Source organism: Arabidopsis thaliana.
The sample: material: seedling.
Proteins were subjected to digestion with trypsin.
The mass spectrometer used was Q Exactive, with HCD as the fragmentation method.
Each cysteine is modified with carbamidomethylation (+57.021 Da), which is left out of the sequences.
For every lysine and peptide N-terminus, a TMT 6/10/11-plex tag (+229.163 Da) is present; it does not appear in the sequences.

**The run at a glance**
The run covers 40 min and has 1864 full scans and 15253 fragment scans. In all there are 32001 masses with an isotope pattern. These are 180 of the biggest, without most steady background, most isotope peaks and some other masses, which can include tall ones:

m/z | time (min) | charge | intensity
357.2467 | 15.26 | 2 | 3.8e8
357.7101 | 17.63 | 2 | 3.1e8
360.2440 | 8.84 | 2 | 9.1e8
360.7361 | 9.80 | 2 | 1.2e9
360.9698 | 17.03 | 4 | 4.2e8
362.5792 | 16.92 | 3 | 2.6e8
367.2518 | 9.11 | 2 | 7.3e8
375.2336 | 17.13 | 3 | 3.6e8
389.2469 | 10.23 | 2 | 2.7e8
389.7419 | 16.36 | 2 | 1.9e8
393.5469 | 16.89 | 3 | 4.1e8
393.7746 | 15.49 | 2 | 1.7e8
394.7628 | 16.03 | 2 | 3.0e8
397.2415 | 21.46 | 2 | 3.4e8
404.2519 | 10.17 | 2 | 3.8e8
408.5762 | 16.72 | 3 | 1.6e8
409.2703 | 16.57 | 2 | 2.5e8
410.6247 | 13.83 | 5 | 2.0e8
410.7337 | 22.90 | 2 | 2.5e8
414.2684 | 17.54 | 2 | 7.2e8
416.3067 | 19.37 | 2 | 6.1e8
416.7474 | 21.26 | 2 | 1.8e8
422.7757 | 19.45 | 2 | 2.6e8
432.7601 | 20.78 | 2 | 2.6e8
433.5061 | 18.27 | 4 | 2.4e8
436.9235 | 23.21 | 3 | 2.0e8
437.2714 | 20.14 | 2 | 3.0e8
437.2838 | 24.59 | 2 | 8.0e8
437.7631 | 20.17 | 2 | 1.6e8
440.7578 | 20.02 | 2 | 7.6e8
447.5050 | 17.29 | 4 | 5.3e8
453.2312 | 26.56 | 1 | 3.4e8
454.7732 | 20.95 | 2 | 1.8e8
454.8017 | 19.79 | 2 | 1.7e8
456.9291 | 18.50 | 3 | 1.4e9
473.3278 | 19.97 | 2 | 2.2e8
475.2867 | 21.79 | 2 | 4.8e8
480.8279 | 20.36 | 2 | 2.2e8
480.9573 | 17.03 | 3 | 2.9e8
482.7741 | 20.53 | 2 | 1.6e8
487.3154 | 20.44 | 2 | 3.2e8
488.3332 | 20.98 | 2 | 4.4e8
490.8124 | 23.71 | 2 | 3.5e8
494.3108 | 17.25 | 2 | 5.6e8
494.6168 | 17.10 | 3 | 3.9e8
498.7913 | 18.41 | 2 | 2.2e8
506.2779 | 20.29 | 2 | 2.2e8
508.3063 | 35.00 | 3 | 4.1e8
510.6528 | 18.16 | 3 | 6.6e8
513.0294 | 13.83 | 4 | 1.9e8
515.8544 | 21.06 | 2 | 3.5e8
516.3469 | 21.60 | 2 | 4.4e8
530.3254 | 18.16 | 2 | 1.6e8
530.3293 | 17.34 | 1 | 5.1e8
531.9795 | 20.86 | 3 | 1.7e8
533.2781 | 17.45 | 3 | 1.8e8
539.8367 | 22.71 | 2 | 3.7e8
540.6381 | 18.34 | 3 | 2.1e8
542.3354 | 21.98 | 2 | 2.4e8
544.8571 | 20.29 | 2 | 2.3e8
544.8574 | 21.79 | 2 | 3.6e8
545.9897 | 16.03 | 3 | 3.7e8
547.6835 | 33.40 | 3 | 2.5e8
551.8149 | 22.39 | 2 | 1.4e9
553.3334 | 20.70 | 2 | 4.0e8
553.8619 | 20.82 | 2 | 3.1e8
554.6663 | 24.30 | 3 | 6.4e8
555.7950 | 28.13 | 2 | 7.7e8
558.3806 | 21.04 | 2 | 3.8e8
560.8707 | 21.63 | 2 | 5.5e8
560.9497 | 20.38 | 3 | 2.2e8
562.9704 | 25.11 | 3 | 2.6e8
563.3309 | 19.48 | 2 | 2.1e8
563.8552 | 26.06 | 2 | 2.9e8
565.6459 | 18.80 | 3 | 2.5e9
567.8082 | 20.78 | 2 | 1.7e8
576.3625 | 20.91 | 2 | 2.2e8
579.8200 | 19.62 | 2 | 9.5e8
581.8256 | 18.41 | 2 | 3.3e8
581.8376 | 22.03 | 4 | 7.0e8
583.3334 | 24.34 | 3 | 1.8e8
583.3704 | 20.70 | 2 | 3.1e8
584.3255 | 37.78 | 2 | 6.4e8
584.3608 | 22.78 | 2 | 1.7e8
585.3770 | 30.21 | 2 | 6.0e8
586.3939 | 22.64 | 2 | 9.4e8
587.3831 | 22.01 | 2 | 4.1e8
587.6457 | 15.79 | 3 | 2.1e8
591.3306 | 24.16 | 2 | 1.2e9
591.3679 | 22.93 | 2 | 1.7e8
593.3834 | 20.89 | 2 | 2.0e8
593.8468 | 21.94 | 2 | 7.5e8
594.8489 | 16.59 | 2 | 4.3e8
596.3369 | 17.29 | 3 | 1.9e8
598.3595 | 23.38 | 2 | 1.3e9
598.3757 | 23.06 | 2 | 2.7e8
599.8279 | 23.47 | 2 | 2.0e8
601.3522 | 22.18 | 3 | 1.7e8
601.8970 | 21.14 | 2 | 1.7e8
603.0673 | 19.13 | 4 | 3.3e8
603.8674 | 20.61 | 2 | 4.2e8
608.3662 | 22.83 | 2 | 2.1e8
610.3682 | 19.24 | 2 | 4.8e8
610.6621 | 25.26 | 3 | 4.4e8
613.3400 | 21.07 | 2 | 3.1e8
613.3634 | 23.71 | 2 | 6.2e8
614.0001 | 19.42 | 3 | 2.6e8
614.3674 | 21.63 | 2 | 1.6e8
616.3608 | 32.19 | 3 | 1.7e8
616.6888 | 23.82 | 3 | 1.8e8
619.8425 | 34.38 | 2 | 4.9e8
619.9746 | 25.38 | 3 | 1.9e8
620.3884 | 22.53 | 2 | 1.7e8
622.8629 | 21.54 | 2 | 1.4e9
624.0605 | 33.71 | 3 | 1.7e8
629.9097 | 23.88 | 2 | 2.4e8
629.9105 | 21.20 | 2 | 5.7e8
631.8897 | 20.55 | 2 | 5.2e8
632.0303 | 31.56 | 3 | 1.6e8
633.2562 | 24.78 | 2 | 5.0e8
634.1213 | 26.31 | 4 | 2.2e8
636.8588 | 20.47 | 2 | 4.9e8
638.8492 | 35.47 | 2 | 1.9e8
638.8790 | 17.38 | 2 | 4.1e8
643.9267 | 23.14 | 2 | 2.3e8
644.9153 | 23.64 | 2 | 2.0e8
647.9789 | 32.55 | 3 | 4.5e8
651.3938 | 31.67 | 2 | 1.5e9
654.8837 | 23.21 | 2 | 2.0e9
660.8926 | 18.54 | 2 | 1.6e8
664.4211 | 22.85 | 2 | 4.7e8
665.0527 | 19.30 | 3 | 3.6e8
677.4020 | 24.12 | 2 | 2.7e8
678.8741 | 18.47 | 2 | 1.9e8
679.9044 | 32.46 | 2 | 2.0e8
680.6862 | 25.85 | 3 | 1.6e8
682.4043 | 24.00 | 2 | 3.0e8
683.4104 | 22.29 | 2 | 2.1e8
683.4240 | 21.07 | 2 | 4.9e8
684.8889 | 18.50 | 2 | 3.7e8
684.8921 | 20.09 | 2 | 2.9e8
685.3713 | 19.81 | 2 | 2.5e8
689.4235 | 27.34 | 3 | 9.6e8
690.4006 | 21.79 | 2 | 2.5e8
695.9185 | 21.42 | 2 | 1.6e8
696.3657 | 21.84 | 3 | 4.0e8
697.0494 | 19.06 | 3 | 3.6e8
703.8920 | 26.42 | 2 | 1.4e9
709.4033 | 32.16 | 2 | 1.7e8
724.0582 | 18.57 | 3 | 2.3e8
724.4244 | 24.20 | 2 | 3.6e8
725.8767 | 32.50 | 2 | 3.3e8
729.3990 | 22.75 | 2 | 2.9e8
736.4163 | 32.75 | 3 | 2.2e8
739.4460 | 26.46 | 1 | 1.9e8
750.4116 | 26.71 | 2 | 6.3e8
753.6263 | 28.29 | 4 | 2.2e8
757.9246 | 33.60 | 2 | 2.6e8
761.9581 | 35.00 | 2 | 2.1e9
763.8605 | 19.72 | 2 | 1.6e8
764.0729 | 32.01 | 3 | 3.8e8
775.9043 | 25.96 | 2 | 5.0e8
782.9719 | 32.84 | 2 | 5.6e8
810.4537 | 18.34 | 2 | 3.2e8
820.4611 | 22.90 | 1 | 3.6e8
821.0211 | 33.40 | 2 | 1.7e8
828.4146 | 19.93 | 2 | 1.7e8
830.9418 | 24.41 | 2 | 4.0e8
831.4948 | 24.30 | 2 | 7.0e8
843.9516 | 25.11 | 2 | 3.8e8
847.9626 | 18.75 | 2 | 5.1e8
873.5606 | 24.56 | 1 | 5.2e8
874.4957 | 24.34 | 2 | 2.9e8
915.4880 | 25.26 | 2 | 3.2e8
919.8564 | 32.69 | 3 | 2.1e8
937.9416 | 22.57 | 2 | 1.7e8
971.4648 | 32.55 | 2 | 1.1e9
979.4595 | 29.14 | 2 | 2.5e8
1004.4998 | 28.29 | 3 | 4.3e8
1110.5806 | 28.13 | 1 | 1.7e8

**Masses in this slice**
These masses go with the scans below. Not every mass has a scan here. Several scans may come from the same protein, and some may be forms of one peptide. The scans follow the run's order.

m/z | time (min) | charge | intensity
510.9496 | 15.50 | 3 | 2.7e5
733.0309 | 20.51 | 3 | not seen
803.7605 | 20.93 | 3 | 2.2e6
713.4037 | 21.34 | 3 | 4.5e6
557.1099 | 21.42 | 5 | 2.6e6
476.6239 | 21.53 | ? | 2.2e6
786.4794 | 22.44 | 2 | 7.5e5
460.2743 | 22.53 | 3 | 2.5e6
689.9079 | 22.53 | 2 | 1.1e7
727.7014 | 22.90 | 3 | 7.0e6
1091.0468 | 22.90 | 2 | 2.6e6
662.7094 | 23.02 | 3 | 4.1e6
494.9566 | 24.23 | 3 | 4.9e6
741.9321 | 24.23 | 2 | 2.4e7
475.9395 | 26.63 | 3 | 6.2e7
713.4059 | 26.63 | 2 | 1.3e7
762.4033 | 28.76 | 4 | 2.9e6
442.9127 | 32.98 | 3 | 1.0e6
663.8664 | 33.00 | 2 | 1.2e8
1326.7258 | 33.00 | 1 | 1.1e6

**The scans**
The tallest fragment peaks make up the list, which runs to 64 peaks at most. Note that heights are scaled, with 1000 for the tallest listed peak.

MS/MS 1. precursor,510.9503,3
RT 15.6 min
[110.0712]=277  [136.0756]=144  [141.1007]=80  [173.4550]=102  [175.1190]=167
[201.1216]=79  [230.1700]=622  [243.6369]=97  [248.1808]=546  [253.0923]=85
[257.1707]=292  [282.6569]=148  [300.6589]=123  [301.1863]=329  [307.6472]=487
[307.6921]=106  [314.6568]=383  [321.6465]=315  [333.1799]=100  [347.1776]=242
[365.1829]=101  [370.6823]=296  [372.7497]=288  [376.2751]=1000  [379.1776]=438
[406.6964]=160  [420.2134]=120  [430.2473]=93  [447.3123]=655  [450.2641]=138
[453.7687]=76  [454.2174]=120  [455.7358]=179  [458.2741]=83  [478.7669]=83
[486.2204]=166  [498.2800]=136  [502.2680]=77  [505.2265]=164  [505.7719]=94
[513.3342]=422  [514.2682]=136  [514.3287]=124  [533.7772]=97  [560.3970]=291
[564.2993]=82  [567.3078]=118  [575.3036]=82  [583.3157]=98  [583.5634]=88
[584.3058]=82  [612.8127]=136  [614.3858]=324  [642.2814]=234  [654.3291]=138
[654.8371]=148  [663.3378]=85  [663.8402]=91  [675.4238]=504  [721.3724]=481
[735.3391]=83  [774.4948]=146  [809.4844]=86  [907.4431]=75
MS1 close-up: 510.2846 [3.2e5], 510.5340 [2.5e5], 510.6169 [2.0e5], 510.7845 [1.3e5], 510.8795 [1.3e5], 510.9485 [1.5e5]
Assignments: 376.2751 y1 +K, 447.3123 y2 +A, 560.3970 y3 +I, 675.4238 y4 +D, 774.4948 y5 +V, 514.2682 b2 +M(ox)H, 314.6568 b3^2 +N, 379.1776 b4^2 +E, 486.2204 b6^2 +VD, 450.2641 b2-64, 907.4431 b6-64, 110.0712 imm(H), 230.1700 whole tag
Best match: M(ox)HNEVDIAK - 99%
From: Pentatricopeptide repeat-containing protein At3g29230 (PCMP-E27, Q9LS72)

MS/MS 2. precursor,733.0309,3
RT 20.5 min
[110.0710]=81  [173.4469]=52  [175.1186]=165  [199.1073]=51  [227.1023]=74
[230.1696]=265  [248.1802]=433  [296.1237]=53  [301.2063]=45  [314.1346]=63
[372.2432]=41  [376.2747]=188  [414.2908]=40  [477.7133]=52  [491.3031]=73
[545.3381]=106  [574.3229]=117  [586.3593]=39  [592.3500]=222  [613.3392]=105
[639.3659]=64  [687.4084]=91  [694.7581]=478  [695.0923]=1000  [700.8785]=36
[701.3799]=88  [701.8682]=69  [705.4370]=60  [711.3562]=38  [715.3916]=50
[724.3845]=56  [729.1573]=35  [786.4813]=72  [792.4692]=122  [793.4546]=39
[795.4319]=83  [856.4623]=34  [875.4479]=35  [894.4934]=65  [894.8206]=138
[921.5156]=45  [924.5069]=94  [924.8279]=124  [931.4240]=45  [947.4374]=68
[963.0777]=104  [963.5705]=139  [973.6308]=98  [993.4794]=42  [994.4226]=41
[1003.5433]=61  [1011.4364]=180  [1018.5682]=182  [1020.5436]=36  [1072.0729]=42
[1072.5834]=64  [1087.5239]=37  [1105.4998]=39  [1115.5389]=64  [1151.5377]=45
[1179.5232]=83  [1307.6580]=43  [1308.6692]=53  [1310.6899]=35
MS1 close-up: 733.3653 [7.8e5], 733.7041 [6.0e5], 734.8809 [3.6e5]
Assignments: 376.2747 y1 +K, 491.3031 y2 +D, 592.3500 y3 +T, 705.4370 y4 +I, 792.4692 y5 +S, 921.5156 y6 +E, 1018.5682 y7 +P, 1011.4364 b7, 1179.5232 b9 +PA, 1072.5834 y8-17, 613.3392 y10-18^2, 947.4374 b7-64, 994.4226 b7-17, 1115.5389 b9-64, 1151.5377 a9, 296.1237 internal-PES-18, 314.1346 internal-PES, 230.1696 whole tag
Best match: YNM(ox)ENGGPAPESITDK - 99%
From: Probable phosphoglucomutase, cytoplasmic 1 (At1g23190, O49299) (or a close relative)

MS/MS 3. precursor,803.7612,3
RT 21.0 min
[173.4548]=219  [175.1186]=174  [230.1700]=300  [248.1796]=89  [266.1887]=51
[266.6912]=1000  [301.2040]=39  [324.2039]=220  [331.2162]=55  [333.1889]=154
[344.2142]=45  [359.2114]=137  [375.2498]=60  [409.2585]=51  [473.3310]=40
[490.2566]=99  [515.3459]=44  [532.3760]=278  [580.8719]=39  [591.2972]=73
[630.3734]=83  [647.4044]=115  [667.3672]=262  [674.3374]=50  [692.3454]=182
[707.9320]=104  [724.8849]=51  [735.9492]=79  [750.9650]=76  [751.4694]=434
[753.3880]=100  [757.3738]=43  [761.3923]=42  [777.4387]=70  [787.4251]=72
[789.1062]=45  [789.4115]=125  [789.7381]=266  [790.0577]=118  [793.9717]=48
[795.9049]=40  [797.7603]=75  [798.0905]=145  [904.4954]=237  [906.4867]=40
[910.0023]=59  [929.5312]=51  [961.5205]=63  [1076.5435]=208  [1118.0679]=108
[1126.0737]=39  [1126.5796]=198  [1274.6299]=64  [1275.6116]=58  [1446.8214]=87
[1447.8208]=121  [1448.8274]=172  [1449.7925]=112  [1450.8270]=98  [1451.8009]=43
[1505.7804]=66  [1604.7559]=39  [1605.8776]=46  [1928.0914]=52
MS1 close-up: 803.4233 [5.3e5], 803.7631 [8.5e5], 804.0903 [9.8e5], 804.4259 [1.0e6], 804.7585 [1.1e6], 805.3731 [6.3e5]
Assignments: 175.1186 y1 +R, 532.3760 y2 +K, 266.6912 y2^2, 647.4044 y3 +N(deam), 324.2039 y3^2, 409.2585 y5^2 +AV, 667.3672 y10^2, 724.8849 y11^2 +D, 1505.7804 y12 +G, 753.3880 y12^2, 910.0023 y15^2 +TIV, 359.2114 b1 +E, 490.2566 b2 +M, 591.2972 b3 +T, 692.3454 b4 +T, 904.4954 b6 +IV, 961.5205 b7 +G, 1076.5435 b8 +D, 1118.0679 b17^2, 515.3459 y2-17, 630.3734 y3-17, 929.5312 y6-17, 674.3374 b4-18, 787.4251 b5-18, 331.2162 a1, 797.7603 precursor-18^3, 798.0905 precursor-17^3, 230.1700 whole tag
Best match: EMTTIVGDGTTQEAVN(deam)KR - 99%
From: Chaperonin 60 subunit beta 2, chloroplastic (CPN60B2, Q9LJE4)

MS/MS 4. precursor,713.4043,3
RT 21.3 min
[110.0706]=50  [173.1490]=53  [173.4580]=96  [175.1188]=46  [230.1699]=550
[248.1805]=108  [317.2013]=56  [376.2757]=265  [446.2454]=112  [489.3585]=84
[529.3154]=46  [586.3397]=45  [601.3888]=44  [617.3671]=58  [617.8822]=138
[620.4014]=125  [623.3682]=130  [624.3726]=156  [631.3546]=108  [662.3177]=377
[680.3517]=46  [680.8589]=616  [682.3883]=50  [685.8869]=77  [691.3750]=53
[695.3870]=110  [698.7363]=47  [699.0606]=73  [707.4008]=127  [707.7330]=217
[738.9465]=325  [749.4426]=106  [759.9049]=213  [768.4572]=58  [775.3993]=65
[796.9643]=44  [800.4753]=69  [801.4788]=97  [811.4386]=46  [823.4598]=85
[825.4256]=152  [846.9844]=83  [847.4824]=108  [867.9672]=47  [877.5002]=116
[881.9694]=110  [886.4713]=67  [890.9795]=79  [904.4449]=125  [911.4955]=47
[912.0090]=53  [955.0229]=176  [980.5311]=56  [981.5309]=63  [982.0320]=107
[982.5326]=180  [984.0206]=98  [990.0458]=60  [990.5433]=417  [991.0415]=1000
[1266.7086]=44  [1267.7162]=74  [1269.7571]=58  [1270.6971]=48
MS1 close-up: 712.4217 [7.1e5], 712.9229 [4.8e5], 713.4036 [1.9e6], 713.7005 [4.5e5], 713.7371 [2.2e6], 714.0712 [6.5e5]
Assignments: 376.2757 y1 +K, 489.3585 y2 +I, 620.4014 y3 +M, 749.4426 y4 +E, 877.5002 y5 +Q, 617.8822 y6^2 +K, 738.9465 y8^2 +LE, 846.9844 y10^2 +TD, 911.4955 y11^2 +E, 317.2013 b1 +S, 446.2454 b2 +E, 662.3177 b4 +TD, 775.3993 b5 +L, 904.4449 b6 +E, 631.3546 b7^2 +K, 695.3870 b8^2 +Q, 759.9049 b9^2 +E, 825.4256 b10^2 +M, 881.9694 b11^2 +I, 707.4008 precursor-18^3, 707.7330 precursor-17^3, 230.1699 whole tag, 847.4824 y10^2 iso1
Best match: SETDLEKQEMIK - 99%
From: Chloroplastic lipocalin (CHL, Q9STS7)

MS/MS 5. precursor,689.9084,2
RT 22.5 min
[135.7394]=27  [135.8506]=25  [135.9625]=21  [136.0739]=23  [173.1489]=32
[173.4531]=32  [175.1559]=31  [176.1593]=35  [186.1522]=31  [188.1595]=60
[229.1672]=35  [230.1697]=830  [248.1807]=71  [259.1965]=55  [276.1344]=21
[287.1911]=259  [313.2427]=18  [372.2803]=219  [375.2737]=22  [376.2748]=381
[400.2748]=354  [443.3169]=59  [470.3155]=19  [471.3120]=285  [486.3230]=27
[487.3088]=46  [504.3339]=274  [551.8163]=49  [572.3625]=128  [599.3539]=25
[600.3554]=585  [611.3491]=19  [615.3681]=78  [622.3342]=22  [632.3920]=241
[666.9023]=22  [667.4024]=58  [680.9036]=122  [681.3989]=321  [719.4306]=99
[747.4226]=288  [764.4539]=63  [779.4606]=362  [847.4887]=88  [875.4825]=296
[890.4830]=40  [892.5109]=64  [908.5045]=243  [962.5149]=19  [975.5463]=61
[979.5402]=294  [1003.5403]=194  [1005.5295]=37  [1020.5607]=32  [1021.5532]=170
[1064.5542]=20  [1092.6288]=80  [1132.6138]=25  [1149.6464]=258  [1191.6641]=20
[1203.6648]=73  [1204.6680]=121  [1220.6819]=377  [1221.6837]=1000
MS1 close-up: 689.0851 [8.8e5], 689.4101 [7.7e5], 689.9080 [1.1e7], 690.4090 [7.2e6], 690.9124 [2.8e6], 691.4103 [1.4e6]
Assignments: 376.2748 y1 +K, 504.3339 y2 +Q, 632.3920 y3 +Q, 779.4606 y4 +F, 908.5045 y5 +E, 979.5402 y6 +A, 1092.6288 y7 +L, 287.1911 b1 +G, 400.2748 b2 +L, 471.3120 b3 +A, 600.3554 b4 +E, 747.4226 b5 +F, 875.4825 b6 +Q, 1003.5403 b7 +Q, 486.3230 y2-18, 487.3088 y2-17, 615.3681 y3-17, 962.5149 y6-17, 259.1965 a1, 372.2803 a2, 443.3169 a3, 572.3625 a4, 719.4306 a5, 847.4887 a6, 975.5463 a7, 680.9036 precursor-18^2, 681.3989 precursor-17^2, 276.1344 internal-FQ, 230.1697 whole tag
Best match: GLAEFQQK - 99%
From: ATP synthase subunit delta', mitochondrial (At5g47030, Q96252)

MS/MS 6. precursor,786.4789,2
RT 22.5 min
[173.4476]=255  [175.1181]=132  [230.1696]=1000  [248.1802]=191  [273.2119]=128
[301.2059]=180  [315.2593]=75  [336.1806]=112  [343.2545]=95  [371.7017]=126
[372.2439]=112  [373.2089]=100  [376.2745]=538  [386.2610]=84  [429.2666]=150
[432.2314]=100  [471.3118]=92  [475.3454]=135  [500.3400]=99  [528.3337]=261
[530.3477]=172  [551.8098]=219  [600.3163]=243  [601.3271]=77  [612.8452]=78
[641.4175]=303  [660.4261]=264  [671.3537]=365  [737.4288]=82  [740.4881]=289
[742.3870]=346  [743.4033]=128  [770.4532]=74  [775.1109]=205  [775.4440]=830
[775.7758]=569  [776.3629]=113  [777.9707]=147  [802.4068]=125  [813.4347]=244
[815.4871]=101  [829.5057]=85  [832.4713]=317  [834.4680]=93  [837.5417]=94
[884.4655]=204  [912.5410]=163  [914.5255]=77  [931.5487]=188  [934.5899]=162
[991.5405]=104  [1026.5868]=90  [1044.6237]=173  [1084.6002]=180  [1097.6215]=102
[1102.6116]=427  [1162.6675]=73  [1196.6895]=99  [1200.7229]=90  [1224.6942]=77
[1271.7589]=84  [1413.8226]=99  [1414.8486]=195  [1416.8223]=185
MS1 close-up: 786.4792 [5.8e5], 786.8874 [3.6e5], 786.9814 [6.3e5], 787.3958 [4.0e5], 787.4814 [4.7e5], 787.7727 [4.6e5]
Assignments: 376.2745 y1 +K, 475.3454 y2 +V, 660.4261 y4 +NA, 775.4440 y5 +D, 832.4713 y6 +G, 931.5487 y7 +V, 1044.6237 y8 +L, 1200.7229 y10 +GV, 1271.7589 y11 +A, 301.2059 b1 +A, 372.2439 b2 +A, 429.2666 b3 +G, 528.3337 b4 +V, 641.4175 b5 +L, 740.4881 b6 +V, 912.5410 b8 +GD, 1026.5868 b9 +N, 1097.6215 b10 +A, 1196.6895 b11 +V, 914.5255 y7-17, 273.2119 a1, 500.3400 a4, 777.9707 precursor-17^2, 230.1696 whole tag
Best match: AAGVLVGDNAVK - 99%
From: Late embryogenesis abundant (LEA) hydroxyproline-rich glycoprotein family (F22O6_150, Q9SVC8)

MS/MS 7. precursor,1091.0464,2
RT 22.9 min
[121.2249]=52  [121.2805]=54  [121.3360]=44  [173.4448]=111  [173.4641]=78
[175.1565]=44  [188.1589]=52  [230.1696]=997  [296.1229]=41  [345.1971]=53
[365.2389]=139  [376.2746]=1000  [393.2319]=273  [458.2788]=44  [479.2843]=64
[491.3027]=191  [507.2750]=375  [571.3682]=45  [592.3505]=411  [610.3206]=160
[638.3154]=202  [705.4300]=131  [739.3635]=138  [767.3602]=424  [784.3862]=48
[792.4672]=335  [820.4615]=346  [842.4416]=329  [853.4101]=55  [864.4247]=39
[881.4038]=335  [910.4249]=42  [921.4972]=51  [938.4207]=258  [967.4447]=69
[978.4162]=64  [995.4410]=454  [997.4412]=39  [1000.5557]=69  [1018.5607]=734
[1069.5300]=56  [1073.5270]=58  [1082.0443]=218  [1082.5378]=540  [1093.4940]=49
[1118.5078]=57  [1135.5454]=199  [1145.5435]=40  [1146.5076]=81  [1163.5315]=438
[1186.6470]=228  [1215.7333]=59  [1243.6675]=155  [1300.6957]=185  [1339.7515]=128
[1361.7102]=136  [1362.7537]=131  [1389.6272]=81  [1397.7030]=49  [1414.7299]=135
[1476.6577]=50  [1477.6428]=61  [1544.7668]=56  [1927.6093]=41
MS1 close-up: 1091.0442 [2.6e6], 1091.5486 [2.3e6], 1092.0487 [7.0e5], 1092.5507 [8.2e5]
Against scan 2, this peptide measures about 15.99 Da lighter. Recurring here: that scan's y1, y2, y3, y4, y5, y6 and y7. Shifted by that mass: that scan's b7 to 995.4410, b9 to 1163.5315.
Assignments: 376.2746 y1 +K, 491.3027 y2 +D, 592.3505 y3 +T, 705.4300 y4 +I, 792.4672 y5 +S, 921.4972 y6 +E, 1018.5607 y7 +P, 1186.6470 y9 +PA, 1243.6675 y10 +G, 1300.6957 y11 +G, 1414.7299 y12 +N, 393.2319 b1 +Y, 507.2750 b2 +N, 638.3154 b3 +M, 767.3602 b4 +E, 881.4038 b5 +N, 938.4207 b6 +G, 995.4410 b7 +G, 1163.5315 b9 +PA, 1389.6272 b11 +PE, 1476.6577 b12 +S, 1000.5557 y7-18, 1397.7030 y12-17, 978.4162 b7-17, 1146.5076 b9-17, 365.2389 a1, 479.2843 a2, 610.3206 a3, 739.3635 a4, 853.4101 a5, 910.4249 a6, 967.4447 a7, 1082.0443 precursor-18^2, 1082.5378 precursor-17^2, 230.1696 whole tag
Best match: YNMENGGPAPESITDK - 99%
From: Probable phosphoglucomutase, cytoplasmic 1 (At1g23190, O49299) (or a close relative)

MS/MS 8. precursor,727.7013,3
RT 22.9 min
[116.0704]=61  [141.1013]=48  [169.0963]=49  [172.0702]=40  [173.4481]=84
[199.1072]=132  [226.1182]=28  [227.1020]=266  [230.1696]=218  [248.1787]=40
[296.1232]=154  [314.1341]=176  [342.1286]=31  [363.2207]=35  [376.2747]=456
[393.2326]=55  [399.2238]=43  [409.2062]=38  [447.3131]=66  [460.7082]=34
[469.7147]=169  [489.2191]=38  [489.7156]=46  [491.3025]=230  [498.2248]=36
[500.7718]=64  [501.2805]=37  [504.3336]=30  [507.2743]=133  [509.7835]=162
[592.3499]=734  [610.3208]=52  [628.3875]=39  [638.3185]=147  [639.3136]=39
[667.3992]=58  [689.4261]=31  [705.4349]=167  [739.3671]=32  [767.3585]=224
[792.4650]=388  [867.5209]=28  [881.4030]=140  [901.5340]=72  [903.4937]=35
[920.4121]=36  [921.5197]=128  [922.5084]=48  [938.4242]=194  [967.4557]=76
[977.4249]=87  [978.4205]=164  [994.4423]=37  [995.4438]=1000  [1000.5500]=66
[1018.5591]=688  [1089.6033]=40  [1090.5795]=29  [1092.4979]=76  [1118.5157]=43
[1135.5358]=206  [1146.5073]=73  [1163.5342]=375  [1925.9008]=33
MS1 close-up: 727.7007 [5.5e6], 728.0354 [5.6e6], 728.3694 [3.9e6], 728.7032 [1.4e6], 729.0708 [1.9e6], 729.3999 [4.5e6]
Same neutral mass as scan 7, at another charge and at about the same time. Recurring here: scan 7's b7, b9, y1, y2, y3, y4, y5 and y7.
Assignments: 376.2747 y1 +K, 491.3025 y2 +D, 592.3499 y3 +T, 705.4349 y4 +I, 792.4650 y5 +S, 1018.5591 y7 +PE, 509.7835 y7^2, 1089.6033 y8 +A, 393.2326 b1 +Y, 507.2743 b2 +N, 638.3185 b3 +M, 767.3585 b4 +E, 881.4030 b5 +N, 938.4242 b6 +G, 995.4438 b7 +G, 1092.4979 b8 +P, 1163.5342 b9 +A, 903.4937 y6-18, 1000.5500 y7-18, 920.4121 b6-18, 977.4249 b7-18, 978.4205 b7-17, 1146.5073 b9-17, 610.3208 a3, 739.3671 a4, 967.4557 a7, 1135.5358 a9, 141.1013 internal-PA-28, 169.0963 internal-PA, 172.0702 internal-NG, 199.1072 internal-PE-28, 226.1182 internal-GPA, 227.1020 internal-PE, 296.1232 internal-PES-18, 314.1341 internal-PES, 230.1696 whole tag
Best match: YNMENGGPAPESITDK - 99%
From: Probable phosphoglucomutase, cytoplasmic 1 (At1g23190, O49299) (or a close relative)

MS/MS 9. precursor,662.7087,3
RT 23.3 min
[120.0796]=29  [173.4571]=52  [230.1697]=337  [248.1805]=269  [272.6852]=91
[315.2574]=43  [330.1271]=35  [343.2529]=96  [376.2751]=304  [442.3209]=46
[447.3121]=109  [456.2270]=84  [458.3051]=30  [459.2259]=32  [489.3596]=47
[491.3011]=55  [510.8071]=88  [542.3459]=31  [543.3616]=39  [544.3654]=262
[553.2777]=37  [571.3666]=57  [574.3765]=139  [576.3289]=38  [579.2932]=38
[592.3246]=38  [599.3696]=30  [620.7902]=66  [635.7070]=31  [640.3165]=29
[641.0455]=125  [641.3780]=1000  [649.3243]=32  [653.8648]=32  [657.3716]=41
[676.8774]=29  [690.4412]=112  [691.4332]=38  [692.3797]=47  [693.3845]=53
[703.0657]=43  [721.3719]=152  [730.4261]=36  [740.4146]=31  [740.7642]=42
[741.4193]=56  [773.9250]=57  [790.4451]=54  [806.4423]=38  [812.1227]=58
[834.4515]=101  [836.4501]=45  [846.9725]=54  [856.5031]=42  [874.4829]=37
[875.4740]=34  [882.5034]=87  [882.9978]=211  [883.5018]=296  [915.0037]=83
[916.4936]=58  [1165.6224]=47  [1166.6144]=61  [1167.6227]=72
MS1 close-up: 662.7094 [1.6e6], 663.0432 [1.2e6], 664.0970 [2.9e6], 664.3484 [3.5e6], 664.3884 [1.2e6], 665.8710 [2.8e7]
Assignments: 376.2751 y1 +K, 574.3765 y3 +PT, 856.5031 y6 +PGQ, 576.3289 y9^2 +PPT, 592.3246 b3 +FSQ, 721.3719 b4 +E, 834.4515 b5 +I, 120.0796 imm(F), 230.1697 whole tag
Best match: FSQEIPPTPGQPTK isolated at M+1 - 70% or LVEFM(ox)TGKDDK - 10%
From: Puromycin-sensitive aminopeptidase (MPA1, Q8H0S9), if the peptide is right

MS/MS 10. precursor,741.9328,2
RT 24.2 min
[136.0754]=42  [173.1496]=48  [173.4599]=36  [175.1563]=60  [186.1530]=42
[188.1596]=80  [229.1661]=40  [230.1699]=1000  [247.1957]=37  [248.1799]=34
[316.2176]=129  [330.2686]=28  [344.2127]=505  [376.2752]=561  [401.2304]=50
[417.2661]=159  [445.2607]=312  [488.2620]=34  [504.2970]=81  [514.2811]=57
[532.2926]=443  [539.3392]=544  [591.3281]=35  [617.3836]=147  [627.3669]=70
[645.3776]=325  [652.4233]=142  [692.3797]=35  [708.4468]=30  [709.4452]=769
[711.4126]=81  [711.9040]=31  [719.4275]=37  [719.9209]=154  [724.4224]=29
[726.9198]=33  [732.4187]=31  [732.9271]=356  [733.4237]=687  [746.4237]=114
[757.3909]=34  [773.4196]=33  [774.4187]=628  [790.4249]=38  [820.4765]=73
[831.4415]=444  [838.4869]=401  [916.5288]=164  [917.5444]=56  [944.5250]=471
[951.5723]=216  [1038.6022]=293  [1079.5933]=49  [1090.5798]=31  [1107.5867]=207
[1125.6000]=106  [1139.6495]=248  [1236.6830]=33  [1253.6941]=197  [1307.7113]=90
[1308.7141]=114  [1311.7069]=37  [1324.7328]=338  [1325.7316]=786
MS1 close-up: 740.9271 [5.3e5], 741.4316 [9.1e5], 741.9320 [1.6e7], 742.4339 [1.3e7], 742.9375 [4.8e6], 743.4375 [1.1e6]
Assignments: 376.2752 y1 +K, 539.3392 y2 +Y, 652.4233 y3 +L, 709.4452 y4 +G, 838.4869 y5 +E, 951.5723 y6 +L, 1038.6022 y7 +S, 1139.6495 y8 +T, 344.2127 b1 +N, 445.2607 b2 +T, 532.2926 b3 +S, 645.3776 b4 +L, 774.4187 b5 +E, 831.4415 b6 +G, 944.5250 b7 +L, 1107.5867 b8 +Y, 820.4765 y5-18, 514.2811 b3-18, 627.3669 b4-18, 757.3909 b5-17, 316.2176 a1, 417.2661 a2, 504.2970 a3, 617.3836 a4, 746.4237 a5, 916.5288 a7, 1079.5933 a8, 732.9271 precursor-18^2, 733.4237 precursor-17^2, 136.0754 imm(Y), 230.1699 whole tag
Best match: NTSLEGLYK - 99%
From: Puromycin-sensitive aminopeptidase (MPA1, Q8H0S9)

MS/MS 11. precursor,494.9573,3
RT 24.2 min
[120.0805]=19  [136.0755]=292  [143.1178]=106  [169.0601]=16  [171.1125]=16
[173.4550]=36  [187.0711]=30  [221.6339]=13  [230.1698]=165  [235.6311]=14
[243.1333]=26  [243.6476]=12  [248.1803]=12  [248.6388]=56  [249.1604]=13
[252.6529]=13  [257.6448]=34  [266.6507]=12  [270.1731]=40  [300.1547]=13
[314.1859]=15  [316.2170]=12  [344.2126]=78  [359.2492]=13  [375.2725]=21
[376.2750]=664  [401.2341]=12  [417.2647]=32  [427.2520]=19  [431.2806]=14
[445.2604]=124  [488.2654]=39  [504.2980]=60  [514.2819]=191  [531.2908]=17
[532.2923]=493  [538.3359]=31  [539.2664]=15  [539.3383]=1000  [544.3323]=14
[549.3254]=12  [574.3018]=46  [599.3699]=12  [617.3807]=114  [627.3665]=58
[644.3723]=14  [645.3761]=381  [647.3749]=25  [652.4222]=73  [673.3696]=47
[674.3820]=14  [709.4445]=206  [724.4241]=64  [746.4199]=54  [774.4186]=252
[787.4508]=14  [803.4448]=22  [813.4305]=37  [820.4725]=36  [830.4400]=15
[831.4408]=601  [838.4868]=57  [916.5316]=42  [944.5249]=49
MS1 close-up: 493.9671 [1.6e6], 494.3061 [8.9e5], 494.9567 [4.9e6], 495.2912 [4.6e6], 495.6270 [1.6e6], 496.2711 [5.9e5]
Same neutral mass as scan 10, in a different charge state and at about the same time. The peaks in common include scan 10's b5, b6, b7, y1, y2, y3, y4 and y5.
Assignments: 376.2750 y1 +K, 539.3383 y2 +Y, 270.1731 y2^2, 652.4222 y3 +L, 709.4445 y4 +G, 838.4868 y5 +E, 344.2126 b1 +N, 445.2604 b2 +T, 532.2923 b3 +S, 645.3761 b4 +L, 774.4186 b5 +E, 831.4408 b6 +G, 944.5249 b7 +L, 359.2492 y1-17, 820.4725 y5-18, 427.2520 b2-18, 514.2819 b3-18, 627.3665 b4-18, 813.4305 b6-18, 316.2170 a1, 417.2647 a2, 504.2980 a3, 617.3807 a4, 746.4199 a5, 803.4448 a6, 916.5316 a7, 143.1178 internal-GL-28, 169.0601 internal-EG-18, 171.1125 internal-GL, 187.0711 internal-EG, 243.1333 internal-LE, 300.1547 internal-LEG, 136.0755 imm(Y), 230.1698 whole tag
Best match: NTSLEGLYK - 99%
From: Puromycin-sensitive aminopeptidase (MPA1, Q8H0S9)

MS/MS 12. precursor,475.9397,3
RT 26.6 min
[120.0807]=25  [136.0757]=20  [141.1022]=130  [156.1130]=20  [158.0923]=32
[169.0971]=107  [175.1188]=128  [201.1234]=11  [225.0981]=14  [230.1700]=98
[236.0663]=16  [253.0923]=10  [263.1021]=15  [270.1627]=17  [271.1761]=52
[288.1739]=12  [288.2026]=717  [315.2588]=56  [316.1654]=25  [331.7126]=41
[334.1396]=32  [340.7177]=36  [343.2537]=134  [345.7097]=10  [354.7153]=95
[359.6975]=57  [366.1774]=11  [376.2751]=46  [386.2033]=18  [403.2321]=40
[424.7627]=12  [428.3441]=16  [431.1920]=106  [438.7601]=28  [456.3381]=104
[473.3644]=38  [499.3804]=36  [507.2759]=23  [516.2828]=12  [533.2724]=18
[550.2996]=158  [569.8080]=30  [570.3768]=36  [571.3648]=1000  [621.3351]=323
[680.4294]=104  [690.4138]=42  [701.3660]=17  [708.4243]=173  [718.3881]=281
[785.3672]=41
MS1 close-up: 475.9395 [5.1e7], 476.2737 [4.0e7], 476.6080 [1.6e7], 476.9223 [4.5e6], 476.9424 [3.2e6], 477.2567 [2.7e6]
Assignments: 175.1188 y1 +R, 288.2026 y2 +L, 403.2321 y3 +D, 550.2996 y4 +F, 621.3351 y5 +A, 718.3881 y6 +P, 359.6975 y6^2, 343.2537 b1 +L, 456.3381 b2 +L, 571.3648 b3 +D, 708.4243 b4 +H, 354.7153 b4^2, 438.7601 b6^2 +PA, 569.8080 b8^2 +FD, 158.0923 y1-17, 271.1761 y2-17, 386.2033 y3-17, 533.2724 y4-17, 701.3660 y6-17, 690.4138 b4-18, 345.7097 b4-18^2, 315.2588 a1, 428.3441 a2, 680.4294 a4, 141.1022 internal-PA-28, 169.0971 internal-PA, 225.0981 internal-DH-28, 253.0923 internal-DH, 263.1021 internal-FD, 316.1654 internal-PAF, 334.1396 internal-AFD, 366.1774 internal-LDH, 431.1920 internal-PAFD, 120.0807 imm(F), 230.1700 whole tag
Best match: LLDHPAFDLR - 99%
From: Puromycin-sensitive aminopeptidase (MPA1, Q8H0S9)

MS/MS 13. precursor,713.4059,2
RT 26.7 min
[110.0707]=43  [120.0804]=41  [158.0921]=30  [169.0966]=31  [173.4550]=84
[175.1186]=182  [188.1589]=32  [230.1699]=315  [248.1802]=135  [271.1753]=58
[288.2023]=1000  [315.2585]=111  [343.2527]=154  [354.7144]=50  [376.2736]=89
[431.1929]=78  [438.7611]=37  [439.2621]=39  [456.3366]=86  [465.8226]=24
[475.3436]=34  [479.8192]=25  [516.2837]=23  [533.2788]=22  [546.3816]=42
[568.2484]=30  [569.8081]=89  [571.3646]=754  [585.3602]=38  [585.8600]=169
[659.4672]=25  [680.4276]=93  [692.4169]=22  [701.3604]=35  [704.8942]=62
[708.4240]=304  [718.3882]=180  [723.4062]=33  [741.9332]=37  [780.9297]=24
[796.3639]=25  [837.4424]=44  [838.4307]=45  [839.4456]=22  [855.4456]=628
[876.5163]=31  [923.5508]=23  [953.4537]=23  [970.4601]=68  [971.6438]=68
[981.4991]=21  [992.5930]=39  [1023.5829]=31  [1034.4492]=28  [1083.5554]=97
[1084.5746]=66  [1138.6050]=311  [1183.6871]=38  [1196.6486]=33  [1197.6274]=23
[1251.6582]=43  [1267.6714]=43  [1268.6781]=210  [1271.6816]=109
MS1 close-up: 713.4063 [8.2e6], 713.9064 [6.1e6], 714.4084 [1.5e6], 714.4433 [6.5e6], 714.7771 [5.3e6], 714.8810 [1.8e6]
Same neutral mass as scan 12, in a different charge state and at about the same time. The peaks in common include that scan's b2, b3, b4, b6^2, b8^2, y1, y2 and y6.
Assignments: 175.1186 y1 +R, 288.2023 y2 +L, 718.3882 y6, 855.4456 y7 +H, 1083.5554 y9 +LD, 343.2527 b1 +L, 456.3366 b2 +L, 571.3646 b3 +D, 708.4240 b4 +H, 876.5163 b6 +PA, 438.7611 b6^2, 1023.5829 b7 +F, 1138.6050 b8 +D, 569.8081 b8^2, 158.0921 y1-17, 271.1753 y2-17, 701.3604 y6-17, 837.4424 y7-18, 953.4537 y8-17, 315.2585 a1, 680.4276 a4, 704.8942 precursor-17^2, 169.0966 internal-PA, 431.1929 internal-PAFD, 110.0707 imm(H), 120.0804 imm(F), 230.1699 whole tag, 439.2621 b6^2 iso1
Best match: LLDHPAFDLR - 99%
From: Puromycin-sensitive aminopeptidase (MPA1, Q8H0S9)

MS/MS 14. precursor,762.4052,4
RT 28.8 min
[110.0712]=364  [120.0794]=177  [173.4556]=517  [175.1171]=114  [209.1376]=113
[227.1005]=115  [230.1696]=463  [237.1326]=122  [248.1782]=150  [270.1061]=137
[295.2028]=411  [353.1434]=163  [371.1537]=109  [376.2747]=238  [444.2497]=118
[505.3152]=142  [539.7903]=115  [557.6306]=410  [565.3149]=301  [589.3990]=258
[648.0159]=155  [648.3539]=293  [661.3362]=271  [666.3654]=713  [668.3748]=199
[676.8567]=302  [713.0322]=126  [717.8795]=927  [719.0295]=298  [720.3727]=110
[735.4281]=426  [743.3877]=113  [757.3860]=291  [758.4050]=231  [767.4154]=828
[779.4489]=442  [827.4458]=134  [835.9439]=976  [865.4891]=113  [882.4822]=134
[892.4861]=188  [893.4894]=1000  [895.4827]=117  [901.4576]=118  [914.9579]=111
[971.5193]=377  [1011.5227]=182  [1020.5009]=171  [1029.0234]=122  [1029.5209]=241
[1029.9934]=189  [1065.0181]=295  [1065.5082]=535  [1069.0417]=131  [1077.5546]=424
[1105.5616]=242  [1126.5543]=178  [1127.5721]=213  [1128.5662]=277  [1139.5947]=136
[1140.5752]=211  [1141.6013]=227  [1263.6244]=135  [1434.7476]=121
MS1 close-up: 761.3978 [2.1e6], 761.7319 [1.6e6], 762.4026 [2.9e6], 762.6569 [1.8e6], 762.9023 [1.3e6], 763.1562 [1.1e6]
Assignments: 175.1171 y1 +R, 589.3990 y3 +GK, 295.2028 y3^2, 539.7903 y7^2, 661.3362 y9^2 +NE, 1434.7476 y10 +L, 717.8795 y10^2, 767.4154 y11^2 +V, 835.9439 y12^2 +H, 557.6306 y12^3, 892.4861 y13^2 +I, 971.5193 y15^2 +GT, 648.0159 y15^3, 1029.0234 y16^2 +D, 1077.5546 y17^2 +P, 565.3149 b3 +ATY, 666.3654 b4 +T, 779.4489 b5 +L, 893.4894 b6 +N, 1105.5616 b8 +PD, 1263.6244 b10 +GT, 757.3860 b12^2 +IH, 1128.5662 b18^2, 758.4050 y11-18^2, 1020.5009 y16-17^2, 1069.0417 y17-17^2, 648.3539 b4-18, 865.4891 a6, 209.1376 internal-HV-28, 237.1326 internal-HV, 270.1061 internal-PDG, 371.1537 internal-PDGT, 110.0712 imm(H), 230.1696 whole tag, 1029.5209 y16^2 iso1
Best match: ATYTLNPDGTIHVLNETWSN(deam)GKR - 98%
From: Temperature-induced lipocalin-1 (TIL, Q9FGT8)

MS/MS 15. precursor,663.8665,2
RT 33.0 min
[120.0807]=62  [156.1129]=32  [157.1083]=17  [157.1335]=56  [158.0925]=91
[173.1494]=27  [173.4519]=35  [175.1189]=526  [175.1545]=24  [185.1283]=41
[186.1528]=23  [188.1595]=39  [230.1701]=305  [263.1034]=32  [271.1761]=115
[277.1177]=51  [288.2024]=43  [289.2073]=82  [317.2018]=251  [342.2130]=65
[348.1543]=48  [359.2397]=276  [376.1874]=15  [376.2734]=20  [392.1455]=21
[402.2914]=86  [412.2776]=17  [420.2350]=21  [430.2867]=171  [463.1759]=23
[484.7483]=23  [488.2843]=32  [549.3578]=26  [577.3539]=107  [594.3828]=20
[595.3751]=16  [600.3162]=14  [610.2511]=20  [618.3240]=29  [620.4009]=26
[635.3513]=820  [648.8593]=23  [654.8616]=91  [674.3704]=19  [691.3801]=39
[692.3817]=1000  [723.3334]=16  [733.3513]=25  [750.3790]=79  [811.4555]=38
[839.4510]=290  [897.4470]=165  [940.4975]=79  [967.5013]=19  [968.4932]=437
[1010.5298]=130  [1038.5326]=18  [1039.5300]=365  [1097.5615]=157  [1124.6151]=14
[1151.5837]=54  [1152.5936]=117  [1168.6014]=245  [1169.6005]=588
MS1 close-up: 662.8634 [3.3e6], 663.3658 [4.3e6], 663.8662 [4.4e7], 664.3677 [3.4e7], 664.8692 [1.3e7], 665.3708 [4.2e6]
Assignments: 175.1189 y1 +R, 288.2024 y2 +I, 359.2397 y3 +A, 488.2843 y4 +E, 635.3513 y5 +F, 750.3790 y6 +D, 897.4470 y7 +F, 1010.5298 y8 +I, 317.2018 b1 +S, 430.2867 b2 +I, 577.3539 b3 +F, 692.3817 b4 +D, 839.4510 b5 +F, 968.4932 b6 +E, 1039.5300 b7 +A, 157.1083 y1-18, 158.0925 y1-17, 271.1761 y2-17, 342.2130 y3-17, 618.3240 y5-17, 733.3513 y6-17, 412.2776 b2-18, 674.3704 b4-18, 289.2073 a1, 402.2914 a2, 549.3578 a3, 811.4555 a5, 940.4975 a6, 654.8616 precursor-18^2, 157.1335 internal-AI-28, 185.1283 internal-AI, 263.1034 internal-FD, 277.1177 internal-FE, 348.1543 internal-FEA, 376.1874 internal-IFD, 392.1455 internal-DFE, 120.0807 imm(F), 230.1701 whole tag
Best match: SIFDFEAIR - 99%
From: Probable phosphoglucomutase, cytoplasmic 1 (At1g23190, O49299)

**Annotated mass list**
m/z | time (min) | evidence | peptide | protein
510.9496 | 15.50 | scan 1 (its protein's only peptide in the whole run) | M(ox)HNEVDIAK | PCMP-E27 (rests on one peptide)
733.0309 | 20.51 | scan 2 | YNM(ox)ENGGPAPESITDK | At1g23190 (or a close relative)
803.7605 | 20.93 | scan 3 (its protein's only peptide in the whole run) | EMTTIVGDGTTQEAVN(deam)KR | CPN60B2 (rests on one peptide)
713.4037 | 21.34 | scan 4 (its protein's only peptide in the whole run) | SETDLEKQEMIK | CHL (rests on one peptide)
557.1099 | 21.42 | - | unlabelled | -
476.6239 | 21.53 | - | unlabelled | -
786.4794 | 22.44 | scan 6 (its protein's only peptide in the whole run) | AAGVLVGDNAVK | Late embryogenesis abundant (LEA) hydroxyproline-rich glycoprotein family (Q9SVC8) (rests on one peptide)
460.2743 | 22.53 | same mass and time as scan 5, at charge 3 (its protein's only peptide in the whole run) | GLAEFQQK | At5g47030 (rests on one peptide)
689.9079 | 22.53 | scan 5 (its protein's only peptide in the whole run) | GLAEFQQK | At5g47030 (rests on one peptide)
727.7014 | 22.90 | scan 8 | YNMENGGPAPESITDK | At1g23190 (or a close relative)
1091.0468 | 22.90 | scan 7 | YNMENGGPAPESITDK | At1g23190 (or a close relative)
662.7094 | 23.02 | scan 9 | FSQEIPPTPGQPTK isolated at M+1 (uncertain) | MPA1, if the peptide is right
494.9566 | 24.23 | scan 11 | NTSLEGLYK | MPA1
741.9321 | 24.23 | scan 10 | NTSLEGLYK | MPA1
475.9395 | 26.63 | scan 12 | LLDHPAFDLR | MPA1
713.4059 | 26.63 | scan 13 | LLDHPAFDLR | MPA1
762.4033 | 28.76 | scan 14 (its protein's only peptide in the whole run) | ATYTLNPDGTIHVLNETWSN(deam)GKR | TIL (rests on one peptide)
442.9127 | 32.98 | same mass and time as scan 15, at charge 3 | SIFDFEAIR | At1g23190
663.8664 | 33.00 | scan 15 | SIFDFEAIR | At1g23190
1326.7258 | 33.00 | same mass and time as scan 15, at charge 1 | SIFDFEAIR | At1g23190

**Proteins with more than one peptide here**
- Scans 2, 7, 8 and 15: 2 peptides of Probable phosphoglucomutase, cytoplasmic 1 (At1g23190, O49299). These scans cover residues 137-152 and 206-214 of its 583 residues. 1 of the peptides could also come from a close relative.
- Scans 10, 11, 12 and 13: 2 peptides of Puromycin-sensitive aminopeptidase (MPA1, Q8H0S9). These scans cover residues 107-115 and 781-790 of its 883 residues. Scan 9 may belong here too.